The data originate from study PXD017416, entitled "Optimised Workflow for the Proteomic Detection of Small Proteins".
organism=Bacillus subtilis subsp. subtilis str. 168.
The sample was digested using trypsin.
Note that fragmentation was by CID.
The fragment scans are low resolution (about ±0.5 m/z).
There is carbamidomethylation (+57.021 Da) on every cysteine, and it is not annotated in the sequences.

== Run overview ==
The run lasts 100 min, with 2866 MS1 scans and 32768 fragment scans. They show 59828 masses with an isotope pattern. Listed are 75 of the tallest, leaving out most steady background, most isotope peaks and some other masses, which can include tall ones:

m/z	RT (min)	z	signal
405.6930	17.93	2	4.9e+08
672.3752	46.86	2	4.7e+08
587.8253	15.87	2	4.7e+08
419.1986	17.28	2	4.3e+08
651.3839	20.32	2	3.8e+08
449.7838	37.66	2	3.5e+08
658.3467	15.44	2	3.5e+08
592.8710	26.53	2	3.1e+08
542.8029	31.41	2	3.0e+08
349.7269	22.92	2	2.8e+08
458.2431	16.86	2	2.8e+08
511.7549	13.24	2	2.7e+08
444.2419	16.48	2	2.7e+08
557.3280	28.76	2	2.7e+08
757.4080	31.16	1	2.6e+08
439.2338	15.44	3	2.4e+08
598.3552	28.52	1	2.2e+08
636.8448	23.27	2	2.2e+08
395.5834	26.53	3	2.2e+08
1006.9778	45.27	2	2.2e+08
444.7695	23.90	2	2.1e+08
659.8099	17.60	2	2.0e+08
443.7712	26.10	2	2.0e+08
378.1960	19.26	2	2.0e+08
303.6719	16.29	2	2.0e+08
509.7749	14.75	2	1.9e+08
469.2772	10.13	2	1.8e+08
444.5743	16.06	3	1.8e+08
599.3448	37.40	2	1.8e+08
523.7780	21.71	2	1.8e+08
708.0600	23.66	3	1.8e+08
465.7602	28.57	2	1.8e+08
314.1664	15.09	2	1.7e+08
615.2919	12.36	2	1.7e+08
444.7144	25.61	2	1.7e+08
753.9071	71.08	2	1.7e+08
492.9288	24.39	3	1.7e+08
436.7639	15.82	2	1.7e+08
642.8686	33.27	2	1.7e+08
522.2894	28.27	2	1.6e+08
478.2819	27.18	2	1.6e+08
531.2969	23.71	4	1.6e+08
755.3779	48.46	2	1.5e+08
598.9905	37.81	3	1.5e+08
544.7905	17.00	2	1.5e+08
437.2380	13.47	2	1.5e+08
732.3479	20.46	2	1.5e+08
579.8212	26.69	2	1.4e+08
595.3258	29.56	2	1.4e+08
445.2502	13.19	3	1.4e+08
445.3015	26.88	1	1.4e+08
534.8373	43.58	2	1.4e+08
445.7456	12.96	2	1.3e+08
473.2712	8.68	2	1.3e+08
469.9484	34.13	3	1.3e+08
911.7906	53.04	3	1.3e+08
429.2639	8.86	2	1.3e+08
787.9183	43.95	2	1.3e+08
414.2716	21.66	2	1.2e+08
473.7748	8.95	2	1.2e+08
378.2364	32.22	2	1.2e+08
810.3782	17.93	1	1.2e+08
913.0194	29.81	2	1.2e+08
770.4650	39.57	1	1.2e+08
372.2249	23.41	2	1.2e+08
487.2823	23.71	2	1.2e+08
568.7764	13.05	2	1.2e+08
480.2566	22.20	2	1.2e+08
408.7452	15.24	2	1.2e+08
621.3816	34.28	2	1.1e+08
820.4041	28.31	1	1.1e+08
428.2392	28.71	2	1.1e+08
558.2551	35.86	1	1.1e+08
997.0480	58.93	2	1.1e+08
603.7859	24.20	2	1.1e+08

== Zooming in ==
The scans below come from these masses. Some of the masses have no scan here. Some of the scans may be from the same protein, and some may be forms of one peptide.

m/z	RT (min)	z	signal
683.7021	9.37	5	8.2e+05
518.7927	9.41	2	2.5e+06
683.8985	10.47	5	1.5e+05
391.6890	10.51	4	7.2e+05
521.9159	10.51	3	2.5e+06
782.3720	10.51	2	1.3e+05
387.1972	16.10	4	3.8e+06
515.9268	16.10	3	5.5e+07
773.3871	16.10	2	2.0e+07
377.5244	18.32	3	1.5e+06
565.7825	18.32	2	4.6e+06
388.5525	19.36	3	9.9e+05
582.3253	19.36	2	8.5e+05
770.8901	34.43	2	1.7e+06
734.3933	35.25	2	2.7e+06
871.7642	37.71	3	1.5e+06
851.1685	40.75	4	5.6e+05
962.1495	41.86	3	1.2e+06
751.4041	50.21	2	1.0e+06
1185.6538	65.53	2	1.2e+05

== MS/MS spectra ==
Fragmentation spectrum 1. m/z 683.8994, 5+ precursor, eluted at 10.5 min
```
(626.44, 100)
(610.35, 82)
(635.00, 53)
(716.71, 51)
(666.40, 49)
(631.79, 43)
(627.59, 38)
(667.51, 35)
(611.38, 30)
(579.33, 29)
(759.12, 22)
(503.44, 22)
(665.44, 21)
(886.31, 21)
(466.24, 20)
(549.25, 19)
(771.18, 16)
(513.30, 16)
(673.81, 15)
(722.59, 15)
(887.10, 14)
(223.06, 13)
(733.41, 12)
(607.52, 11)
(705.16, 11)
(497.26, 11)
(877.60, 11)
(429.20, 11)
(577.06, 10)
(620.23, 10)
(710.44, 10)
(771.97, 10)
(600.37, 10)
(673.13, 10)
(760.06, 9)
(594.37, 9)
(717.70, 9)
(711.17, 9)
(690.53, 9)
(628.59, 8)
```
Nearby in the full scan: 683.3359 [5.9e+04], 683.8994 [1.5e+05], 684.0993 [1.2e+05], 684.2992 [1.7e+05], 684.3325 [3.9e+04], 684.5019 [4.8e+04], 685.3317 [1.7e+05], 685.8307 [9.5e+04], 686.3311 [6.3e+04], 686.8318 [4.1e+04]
Candidate peptides:
- MDYRRDGQNDQHQTEPSHTEQQNTENQK picked at isotope +1 0.15
- MDYRRDGQNDQHQTEPSHTEQQ[Deamidated]NTENQK 0.10
- MDYRRDGQNDQHQTEPSHTEQ[Deamidated]QNTENQK 0.10
- MDYRRDGQNDQHQTEPSHTEQQNTEN[Deamidated]QK 0.05
Assignments for the first candidate: 733.41 y6 | 610.35 y10++ | 886.31 y15++ | 626.44 b10++ | 690.53 b11++ | 759.12 b12++ | 549.25 b4-NH3

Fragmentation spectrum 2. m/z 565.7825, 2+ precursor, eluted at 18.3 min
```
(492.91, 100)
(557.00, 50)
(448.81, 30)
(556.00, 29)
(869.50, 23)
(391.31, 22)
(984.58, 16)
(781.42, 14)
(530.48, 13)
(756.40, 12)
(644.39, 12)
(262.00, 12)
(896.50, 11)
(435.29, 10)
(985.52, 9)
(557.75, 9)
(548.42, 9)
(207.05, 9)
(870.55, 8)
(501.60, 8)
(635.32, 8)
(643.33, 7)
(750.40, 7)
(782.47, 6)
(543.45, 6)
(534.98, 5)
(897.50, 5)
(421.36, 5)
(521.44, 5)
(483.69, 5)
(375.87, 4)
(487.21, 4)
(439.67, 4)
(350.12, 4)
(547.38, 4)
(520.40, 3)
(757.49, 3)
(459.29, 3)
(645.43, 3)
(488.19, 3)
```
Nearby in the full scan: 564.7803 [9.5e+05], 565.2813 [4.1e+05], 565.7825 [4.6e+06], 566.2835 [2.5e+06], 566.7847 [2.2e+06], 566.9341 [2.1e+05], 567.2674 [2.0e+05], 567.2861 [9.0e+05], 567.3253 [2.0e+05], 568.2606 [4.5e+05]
Candidate peptides:
- AYDHRILDQ 0.99
Assignments: 262.00 y2 | 644.39 y5 | 781.42 y6 | 391.31 y6++ | 896.50 y7 | 448.81 y7++ | 530.48 y8++ | 350.12 b3 | 487.21 b4 | 643.33 b5 | 756.40 b6 | 869.50 b7 | 435.29 b7++ | 984.58 b8 | 492.91 b8++ | 207.05 a2 | 459.29 a4 | 557.00 p-H2O++ | 557.75 p-NH3++ | 645.43 y5 isotope | 757.49 b6 isotope | 782.47 y6 isotope | 870.55 b7 isotope | 897.50 y7 isotope | 985.52 b8 isotope

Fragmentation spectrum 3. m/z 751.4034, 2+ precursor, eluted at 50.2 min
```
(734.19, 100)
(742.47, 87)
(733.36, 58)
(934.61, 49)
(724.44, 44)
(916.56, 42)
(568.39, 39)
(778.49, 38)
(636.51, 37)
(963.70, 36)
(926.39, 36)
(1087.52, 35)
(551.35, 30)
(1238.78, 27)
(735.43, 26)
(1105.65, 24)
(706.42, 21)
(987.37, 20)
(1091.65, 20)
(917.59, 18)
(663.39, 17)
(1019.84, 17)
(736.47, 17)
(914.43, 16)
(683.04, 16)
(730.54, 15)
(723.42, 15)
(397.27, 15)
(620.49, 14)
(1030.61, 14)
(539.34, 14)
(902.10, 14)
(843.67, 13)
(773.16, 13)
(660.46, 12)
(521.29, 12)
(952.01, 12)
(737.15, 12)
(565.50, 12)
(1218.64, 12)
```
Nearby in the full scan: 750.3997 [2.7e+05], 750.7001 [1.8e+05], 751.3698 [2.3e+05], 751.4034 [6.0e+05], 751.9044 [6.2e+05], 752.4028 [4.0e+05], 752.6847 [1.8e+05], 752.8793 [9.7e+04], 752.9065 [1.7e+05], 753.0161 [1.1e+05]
Candidate peptides:
- VIAIGNPLGQQFSGT 0.99
Assignments: 539.34 y5 | 724.44 y7 | 934.61 y9 | 1105.65 y11 | 1218.64 y12 | 397.27 b4 | 568.39 b6 | 778.49 b8 | 963.70 b10 | 1091.65 b11 | 1238.78 b12 | 521.29 y5-H2O | 706.42 y7-H2O | 1030.61 y10-H2O | 551.35 b6-NH3 | 742.47 p-H2O++

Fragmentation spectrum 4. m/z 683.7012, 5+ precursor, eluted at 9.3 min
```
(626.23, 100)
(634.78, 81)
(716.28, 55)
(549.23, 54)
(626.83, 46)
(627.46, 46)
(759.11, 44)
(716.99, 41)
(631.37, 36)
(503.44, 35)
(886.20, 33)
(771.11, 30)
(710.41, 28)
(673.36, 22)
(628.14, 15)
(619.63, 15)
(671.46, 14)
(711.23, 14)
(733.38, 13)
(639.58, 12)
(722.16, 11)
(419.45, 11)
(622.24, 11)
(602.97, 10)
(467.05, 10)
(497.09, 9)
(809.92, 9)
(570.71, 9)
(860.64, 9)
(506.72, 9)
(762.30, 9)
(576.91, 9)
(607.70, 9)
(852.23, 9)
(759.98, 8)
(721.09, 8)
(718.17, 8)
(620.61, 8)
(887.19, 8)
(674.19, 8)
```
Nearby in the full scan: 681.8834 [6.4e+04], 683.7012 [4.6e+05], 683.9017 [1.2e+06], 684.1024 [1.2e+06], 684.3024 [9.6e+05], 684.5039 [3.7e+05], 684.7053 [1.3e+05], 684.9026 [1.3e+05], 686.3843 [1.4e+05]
Candidate peptides:
- MDYRRDGQNDQHQTEPSHTEQQNTENQK 0.90
Assignments: 733.38 y6 | 771.11 y13++ | 886.20 y15++ | 419.45 b6++ | 759.11 b12++

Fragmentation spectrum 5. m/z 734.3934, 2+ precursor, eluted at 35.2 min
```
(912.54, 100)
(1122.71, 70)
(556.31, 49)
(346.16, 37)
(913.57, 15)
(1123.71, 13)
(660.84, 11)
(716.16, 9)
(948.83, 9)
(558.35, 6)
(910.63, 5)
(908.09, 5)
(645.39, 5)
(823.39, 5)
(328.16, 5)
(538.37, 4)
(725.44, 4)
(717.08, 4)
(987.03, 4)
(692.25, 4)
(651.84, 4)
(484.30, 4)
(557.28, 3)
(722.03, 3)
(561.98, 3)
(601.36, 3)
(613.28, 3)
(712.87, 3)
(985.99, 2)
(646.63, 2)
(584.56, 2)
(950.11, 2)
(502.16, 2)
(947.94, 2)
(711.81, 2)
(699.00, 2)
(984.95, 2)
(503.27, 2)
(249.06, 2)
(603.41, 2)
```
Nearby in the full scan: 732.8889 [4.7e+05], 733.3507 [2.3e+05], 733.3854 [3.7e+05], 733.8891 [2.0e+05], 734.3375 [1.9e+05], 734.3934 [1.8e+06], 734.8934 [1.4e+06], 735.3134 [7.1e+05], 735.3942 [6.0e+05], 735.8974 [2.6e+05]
Candidate peptides:
- RSGASVSGPIPLPTE 0.90
Assignments: 249.06 y2 | 346.16 y3 | 556.31 y5 | 910.63 y9 | 558.35 b6 | 645.39 b7 | 912.54 b10 | 1122.71 b12 | 660.84 b14++ | 328.16 y3-H2O | 538.37 y5-H2O | 725.44 p-H2O++ | 557.28 y5 isotope | 913.57 b10 isotope | 1123.71 b12 isotope

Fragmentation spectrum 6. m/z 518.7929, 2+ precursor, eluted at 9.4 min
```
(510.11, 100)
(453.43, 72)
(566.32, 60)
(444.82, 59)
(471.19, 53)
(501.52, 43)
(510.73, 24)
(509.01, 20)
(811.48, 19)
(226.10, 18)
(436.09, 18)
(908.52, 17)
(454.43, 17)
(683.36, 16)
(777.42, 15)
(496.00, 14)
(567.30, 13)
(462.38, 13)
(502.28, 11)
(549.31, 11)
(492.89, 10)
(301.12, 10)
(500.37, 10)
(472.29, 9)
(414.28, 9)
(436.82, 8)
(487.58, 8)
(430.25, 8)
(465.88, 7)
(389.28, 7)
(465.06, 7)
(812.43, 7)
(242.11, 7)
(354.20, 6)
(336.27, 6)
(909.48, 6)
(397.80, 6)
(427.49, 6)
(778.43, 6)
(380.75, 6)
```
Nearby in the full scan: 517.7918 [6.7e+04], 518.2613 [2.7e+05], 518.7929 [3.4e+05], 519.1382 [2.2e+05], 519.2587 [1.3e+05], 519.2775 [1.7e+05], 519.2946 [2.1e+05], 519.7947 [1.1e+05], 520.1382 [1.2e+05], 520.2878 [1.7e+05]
Candidate peptides:
- KPKPDPNQL 0.99
Assignments: 471.19 y4 | 683.36 y6 | 811.48 y7 | 908.52 y8 | 226.10 b2 | 354.20 b3 | 566.32 b5 | 777.42 b7 | 389.28 b7++ | 453.43 b8++ | 242.11 y2-H2O | 336.27 b3-H2O | 549.31 b5-NH3 | 510.11 p-H2O++ | 510.73 p-NH3++ | 472.29 y4 isotope | 567.30 b5 isotope | 778.43 b7 isotope | 812.43 y7 isotope | 909.48 y8 isotope

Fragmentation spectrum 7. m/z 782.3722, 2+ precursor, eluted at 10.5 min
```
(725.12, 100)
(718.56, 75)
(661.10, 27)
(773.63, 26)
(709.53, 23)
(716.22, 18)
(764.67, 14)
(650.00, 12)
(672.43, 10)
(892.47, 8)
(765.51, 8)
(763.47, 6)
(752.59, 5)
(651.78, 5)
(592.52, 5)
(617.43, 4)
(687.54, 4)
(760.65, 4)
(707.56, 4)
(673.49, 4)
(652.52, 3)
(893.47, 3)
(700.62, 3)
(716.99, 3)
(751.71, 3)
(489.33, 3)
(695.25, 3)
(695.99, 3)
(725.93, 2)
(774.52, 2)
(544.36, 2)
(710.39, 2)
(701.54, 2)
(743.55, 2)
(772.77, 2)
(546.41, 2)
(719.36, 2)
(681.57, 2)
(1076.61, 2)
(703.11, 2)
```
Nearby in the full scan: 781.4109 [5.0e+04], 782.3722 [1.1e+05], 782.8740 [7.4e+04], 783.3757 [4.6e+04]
Candidate peptides:
- DSREQFEMRTHK 0.98
Assignments: 672.43 y5 | 725.12 y11++ | 763.47 b6 | 892.47 b7 | 709.53 b11++ | 716.22 y11-H2O++ | 773.63 p-H2O++ | 673.49 y5 isotope | 893.47 b7 isotope

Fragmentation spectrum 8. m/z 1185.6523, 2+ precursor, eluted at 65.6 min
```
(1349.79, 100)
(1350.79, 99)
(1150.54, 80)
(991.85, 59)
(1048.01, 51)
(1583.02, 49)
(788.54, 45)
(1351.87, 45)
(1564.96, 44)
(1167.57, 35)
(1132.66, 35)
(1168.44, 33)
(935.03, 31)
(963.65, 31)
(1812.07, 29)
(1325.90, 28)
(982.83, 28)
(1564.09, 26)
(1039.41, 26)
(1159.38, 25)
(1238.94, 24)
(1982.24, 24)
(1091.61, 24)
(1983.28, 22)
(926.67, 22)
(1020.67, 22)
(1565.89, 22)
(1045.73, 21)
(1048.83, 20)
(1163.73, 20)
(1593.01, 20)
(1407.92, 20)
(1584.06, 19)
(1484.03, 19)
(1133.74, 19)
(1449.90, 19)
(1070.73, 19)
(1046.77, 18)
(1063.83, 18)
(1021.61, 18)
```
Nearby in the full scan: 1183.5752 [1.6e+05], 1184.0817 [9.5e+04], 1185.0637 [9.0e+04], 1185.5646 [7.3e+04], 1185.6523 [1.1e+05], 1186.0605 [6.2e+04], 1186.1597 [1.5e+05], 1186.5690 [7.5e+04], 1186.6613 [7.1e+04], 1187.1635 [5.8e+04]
Compared with scan 3, the neutral mass is about 868.50 Da heavier. Shared peaks include that scan's b10, b11 and b12. Moved by the same mass: scan 3's y5 to 1407.92 (y14 here), y7 to 1593.01 (y16 here).
Candidate peptides:
- VIAIGNPLGQQFSGTVTQGIISGL 0.90
Assignments: 788.54 y8 | 1045.73 y11 | 1132.66 y12 | 1407.92 y14 | 1593.01 y16 | 963.65 b10 | 1091.61 b11 | 1238.94 b12 | 1325.90 b13 | 1484.03 b15 | 1583.02 b16 | 1812.07 b18 | 1982.24 b20 | 1564.96 b16-H2O | 1063.83 a11 | 1133.74 y12 isotope | 1584.06 b16 isotope | 1983.28 b20 isotope

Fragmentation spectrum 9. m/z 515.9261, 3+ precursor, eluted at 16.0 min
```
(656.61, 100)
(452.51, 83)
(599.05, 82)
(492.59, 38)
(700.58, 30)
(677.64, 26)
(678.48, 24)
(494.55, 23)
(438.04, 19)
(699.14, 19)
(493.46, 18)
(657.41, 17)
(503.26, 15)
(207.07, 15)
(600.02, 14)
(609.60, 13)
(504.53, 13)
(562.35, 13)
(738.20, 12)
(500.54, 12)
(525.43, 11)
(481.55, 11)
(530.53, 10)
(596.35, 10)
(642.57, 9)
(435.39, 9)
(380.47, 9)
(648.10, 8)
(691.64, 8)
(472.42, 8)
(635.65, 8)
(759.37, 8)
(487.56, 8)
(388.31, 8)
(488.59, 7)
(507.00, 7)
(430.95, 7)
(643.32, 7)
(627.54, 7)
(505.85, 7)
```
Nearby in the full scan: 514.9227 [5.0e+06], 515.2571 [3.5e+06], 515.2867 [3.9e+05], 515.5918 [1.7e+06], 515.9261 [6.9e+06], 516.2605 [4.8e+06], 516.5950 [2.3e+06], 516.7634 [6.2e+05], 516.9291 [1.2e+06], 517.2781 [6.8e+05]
Relative to scan 2, the neutral mass is about 415.21 Da heavier. Recurring here: scan 2's b7++. Moved by the same mass, divided by the ion's charge: that scan's b8++ to 700.58 (b12++ here), y6++ to 599.05 (y10++ here), y7++ to 656.61 (y11++ here), y8++ to 738.20 (y12++ here).
Candidate peptides:
- AYDHRILDQSAEK 0.99
Assignments: 562.35 y5 | 452.51 y8++ | 530.53 y9++ | 599.05 y10++ | 656.61 y11++ | 438.04 y11+++ | 738.20 y12++ | 435.39 b7++ | 635.65 b11++ | 700.58 b12++ | 207.07 a2 | 492.59 y12+++ or b8++

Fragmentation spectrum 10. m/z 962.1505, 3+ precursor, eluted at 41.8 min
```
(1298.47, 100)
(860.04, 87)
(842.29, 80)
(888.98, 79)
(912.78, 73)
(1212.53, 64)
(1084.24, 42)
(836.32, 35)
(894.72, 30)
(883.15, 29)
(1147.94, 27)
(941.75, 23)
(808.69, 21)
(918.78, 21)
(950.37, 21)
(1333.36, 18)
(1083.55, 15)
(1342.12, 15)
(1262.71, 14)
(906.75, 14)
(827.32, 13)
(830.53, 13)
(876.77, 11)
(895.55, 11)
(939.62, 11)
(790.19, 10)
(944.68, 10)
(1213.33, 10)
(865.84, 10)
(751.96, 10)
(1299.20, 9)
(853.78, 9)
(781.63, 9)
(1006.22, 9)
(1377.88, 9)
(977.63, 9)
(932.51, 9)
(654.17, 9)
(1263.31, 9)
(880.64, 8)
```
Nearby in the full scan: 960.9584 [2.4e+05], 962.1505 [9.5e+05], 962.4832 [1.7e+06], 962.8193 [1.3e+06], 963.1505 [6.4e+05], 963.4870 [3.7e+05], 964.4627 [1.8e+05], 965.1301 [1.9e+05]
Candidate peptides:
- LIGHSEQELLDAPVSYEAGRQETASAL 0.99
Assignments: 932.51 y9 | 790.19 y15++ | 883.15 y17++ | 939.62 y18++ | 654.17 b12++ | 751.96 b14++ | 941.75 b17++ | 1083.55 b20++ | 1147.94 b21++ | 1212.53 b22++ | 808.69 b22+++ | 1262.71 b23++ | 842.29 b23+++ | 1298.47 b24++ | 1342.12 b25++ | 894.72 b8 or b25+++

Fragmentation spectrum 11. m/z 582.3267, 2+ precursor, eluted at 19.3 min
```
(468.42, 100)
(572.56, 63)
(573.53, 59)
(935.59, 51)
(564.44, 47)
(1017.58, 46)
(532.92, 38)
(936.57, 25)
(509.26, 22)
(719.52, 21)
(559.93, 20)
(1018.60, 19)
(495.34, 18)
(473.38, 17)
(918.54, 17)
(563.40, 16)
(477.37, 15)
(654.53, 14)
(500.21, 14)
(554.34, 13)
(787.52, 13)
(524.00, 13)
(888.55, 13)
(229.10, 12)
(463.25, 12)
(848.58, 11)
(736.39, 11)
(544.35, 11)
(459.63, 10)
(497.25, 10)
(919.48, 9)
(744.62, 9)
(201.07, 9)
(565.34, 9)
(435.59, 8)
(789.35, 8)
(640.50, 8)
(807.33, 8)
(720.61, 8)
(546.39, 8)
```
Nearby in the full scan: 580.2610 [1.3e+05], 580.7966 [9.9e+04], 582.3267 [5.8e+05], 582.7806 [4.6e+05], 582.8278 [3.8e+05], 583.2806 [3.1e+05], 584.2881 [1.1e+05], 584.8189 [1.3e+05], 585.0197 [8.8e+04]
Candidate peptides:
- VESEFVRAVK 0.99
Assignments: 473.38 y4 | 572.56 y5 | 719.52 y6 | 848.58 y7 | 935.59 y8 | 468.42 y8++ | 532.92 y9++ | 229.10 b2 | 918.54 b8 | 1017.58 b9 | 524.00 y9-H2O++ | 201.07 a2 | 720.61 y6 isotope | 919.48 b8 isotope | 936.57 y8 isotope | 1018.60 b9 isotope

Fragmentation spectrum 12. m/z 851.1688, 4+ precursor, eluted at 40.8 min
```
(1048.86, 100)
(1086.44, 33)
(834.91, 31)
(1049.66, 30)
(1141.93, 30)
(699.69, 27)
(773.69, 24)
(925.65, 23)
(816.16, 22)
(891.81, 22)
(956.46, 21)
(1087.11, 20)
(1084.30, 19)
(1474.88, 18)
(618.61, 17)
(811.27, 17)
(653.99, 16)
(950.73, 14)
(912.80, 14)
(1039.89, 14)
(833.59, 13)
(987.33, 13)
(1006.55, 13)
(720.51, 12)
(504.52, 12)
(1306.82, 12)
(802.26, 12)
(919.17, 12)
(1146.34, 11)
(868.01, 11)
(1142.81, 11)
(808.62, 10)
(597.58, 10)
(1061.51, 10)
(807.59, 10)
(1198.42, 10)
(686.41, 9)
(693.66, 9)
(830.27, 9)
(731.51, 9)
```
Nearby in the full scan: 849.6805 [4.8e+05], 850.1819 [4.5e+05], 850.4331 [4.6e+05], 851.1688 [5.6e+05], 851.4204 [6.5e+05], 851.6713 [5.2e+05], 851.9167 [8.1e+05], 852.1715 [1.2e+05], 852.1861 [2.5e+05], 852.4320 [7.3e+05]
Compared with scan 10, the neutral mass is about 517.22 Da heavier. Recurring here: that scan's b12++ and b22+++. Shifted by that mass, divided by the ion's charge: that scan's y15++ to 1048.86 (y19++ here), y17++ to 1141.93 (y21++ here), y18++ to 1198.42 (y22++ here).
Candidate peptides:
- LIGHSEQELLDAPVSYEAGRQETASALEMEK 0.90
Assignments: 720.51 y6 | 807.59 y7 | 950.73 y17++ | 1048.86 y19++ | 699.69 y19+++ | 1084.30 y20++ | 1141.93 y21++ | 1198.42 y22++ | 504.52 b9++ | 1306.82 b12 | 653.99 b12++ | 808.62 b22+++ | 956.46 b27+++ | 868.01 b16-H2O++ | 1474.88 a14

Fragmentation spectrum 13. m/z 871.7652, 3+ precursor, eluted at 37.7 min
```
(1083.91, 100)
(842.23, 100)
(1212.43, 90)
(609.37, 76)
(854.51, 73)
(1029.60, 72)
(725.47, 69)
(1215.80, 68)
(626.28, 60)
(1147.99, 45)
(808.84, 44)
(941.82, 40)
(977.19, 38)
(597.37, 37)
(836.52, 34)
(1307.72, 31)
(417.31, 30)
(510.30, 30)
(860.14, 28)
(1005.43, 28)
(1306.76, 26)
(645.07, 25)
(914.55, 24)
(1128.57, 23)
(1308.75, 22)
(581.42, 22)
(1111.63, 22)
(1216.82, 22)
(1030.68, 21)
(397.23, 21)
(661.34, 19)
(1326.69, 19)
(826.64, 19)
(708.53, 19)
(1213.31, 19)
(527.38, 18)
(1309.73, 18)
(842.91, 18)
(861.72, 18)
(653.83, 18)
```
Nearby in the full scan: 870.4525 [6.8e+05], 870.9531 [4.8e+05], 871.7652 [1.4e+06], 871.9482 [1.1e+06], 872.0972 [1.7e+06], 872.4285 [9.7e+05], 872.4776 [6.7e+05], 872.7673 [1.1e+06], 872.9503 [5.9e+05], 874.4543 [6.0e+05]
Against scan 10, the neutral mass is about 271.16 Da lighter. Recurring here: scan 10's b12++, b17++, b20++, b21++, b22++, b22+++ and b23+++. Shifted by that mass: scan 10's y9 to 661.34 (y6 here).
Candidate peptides:
- LIGHSEQELLDAPVSYEAGRQETA 0.90
Assignments: 661.34 y6 | 1111.63 y10 | 1307.72 y12 | 1306.76 b12 | 653.83 b12++ | 941.82 b17++ | 977.19 b18++ | 1005.43 b19++ | 1083.91 b20++ | 1147.99 b21++ | 1212.43 b22++ | 808.84 b22+++ | 842.23 b23+++ | 645.07 b12-H2O++ | 1308.75 y12 isotope

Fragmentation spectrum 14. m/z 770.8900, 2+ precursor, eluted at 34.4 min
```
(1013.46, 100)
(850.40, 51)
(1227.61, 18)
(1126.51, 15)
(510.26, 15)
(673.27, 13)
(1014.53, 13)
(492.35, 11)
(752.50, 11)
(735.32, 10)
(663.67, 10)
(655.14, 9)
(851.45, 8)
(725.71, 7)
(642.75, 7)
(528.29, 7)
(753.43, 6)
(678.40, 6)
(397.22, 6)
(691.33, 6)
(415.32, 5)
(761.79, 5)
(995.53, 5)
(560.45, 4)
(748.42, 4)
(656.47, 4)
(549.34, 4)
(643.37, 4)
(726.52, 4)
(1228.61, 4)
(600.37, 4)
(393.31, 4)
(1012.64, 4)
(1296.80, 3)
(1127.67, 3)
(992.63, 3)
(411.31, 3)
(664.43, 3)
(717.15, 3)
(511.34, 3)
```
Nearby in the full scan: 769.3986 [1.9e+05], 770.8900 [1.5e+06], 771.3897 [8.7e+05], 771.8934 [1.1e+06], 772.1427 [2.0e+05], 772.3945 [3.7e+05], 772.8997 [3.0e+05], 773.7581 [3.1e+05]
Candidate peptides:
- LTVTLYN[Deamidated]GETETAK 0.99
Assignments: 549.34 y5 | 678.40 y6 | 735.32 y7 | 850.40 y8 | 1013.46 y9 | 1126.51 y10 | 1227.61 y11 | 663.67 y12++ | 415.32 b4 | 528.29 b5 | 691.33 b6 | 992.63 b9 | 995.53 y9-H2O | 397.22 b4-H2O | 510.26 b5-H2O | 673.27 b6-H2O | 851.45 y8 isotope | 1014.53 y9 isotope | 1127.67 y10 isotope | 1228.61 y11 isotope

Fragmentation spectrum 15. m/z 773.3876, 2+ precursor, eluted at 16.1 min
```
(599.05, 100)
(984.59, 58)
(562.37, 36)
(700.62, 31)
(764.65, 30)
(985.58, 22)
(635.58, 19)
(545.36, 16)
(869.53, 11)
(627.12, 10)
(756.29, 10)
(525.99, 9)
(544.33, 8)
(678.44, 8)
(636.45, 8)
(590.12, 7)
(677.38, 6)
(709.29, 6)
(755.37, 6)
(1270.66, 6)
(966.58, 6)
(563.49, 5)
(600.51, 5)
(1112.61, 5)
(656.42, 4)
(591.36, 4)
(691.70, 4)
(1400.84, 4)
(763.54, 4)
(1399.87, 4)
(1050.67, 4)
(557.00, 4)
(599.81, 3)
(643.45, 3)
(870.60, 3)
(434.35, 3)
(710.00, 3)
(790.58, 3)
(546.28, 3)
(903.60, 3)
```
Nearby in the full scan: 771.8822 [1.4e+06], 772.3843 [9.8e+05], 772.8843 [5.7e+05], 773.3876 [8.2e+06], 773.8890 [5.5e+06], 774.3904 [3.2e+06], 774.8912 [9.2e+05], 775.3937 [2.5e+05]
Same neutral mass as scan 9, in a different charge state and at about the same time. Shared peaks include that scan's b12++, y5, y10++ and y11++.
Candidate peptides:
- AYDHRILDQSAEK 0.99
Assignments: 434.35 y4 | 562.37 y5 | 677.38 y6 | 790.58 y7 | 903.60 y8 | 599.05 y10++ | 656.42 y11++ | 643.45 b5 | 756.29 b6 | 869.53 b7 | 984.59 b8 | 1112.61 b9 | 1270.66 b11 | 700.62 b12++ | 544.33 y5-H2O | 545.36 y5-NH3 | 966.58 b8-H2O | 764.65 p-H2O++ | 546.28 y5-NH3 isotope | 563.49 y5 isotope | 870.60 b7 isotope | 985.58 b8 isotope

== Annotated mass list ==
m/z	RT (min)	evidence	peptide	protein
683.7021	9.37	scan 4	MDYRRDGQNDQHQTEPSHTEQQNTENQK	htrB
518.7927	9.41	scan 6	KPKPDPNQL	ilvK
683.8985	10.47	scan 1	MDYRRDGQNDQHQTEPSHTEQQNTENQK picked at isotope +1 (only a guess)	htrB, if the peptide is right
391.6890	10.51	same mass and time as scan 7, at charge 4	DSREQFEMRTHK	rpsJ
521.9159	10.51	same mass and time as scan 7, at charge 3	DSREQFEMRTHK	rpsJ
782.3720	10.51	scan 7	DSREQFEMRTHK	rpsJ
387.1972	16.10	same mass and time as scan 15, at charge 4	AYDHRILDQSAEK	rpsJ
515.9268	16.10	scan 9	AYDHRILDQSAEK	rpsJ
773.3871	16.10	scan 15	AYDHRILDQSAEK	rpsJ
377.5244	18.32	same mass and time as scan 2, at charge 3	AYDHRILDQ	rpsJ
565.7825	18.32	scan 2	AYDHRILDQ	rpsJ
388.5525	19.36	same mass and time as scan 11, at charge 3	VESEFVRAVK	ilvK
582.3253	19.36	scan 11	VESEFVRAVK	ilvK
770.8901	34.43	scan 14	LTVTLYN[Deamidated]GETETAK	htrB
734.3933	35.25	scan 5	RSGASVSGPIPLPTE	rpsJ
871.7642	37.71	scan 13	LIGHSEQELLDAPVSYEAGRQETA	htrB
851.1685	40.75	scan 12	LIGHSEQELLDAPVSYEAGRQETASALEMEK	htrB
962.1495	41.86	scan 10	LIGHSEQELLDAPVSYEAGRQETASAL	htrB
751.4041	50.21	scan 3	VIAIGNPLGQQFSGT	htrB
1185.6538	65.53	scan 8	VIAIGNPLGQQFSGTVTQGIISGL	htrB

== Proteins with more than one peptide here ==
- Scans 2, 5, 7, 9 and 15: 4 peptides of Small ribosomal subunit protein uS10 (rpsJ, P21471). These scans cover residues 12-24, 31-45 and 60-71 of its 102 residues.
- Scans 3, 4, 8, 10, 12, 13 and 14: 7 peptides of Serine protease Do-like HtrB (htrB, Q9R9I1). These scans cover residues 1-59, 195-208 and 246-269 of its 458 residues. Scan 1 may belong here too.
- Scans 6 and 11: 2 peptides of Branched-chain-amino-acid aminotransferase 2 (ilvK, P39576). These scans cover residues 15-23 and 181-190 of its 363 residues.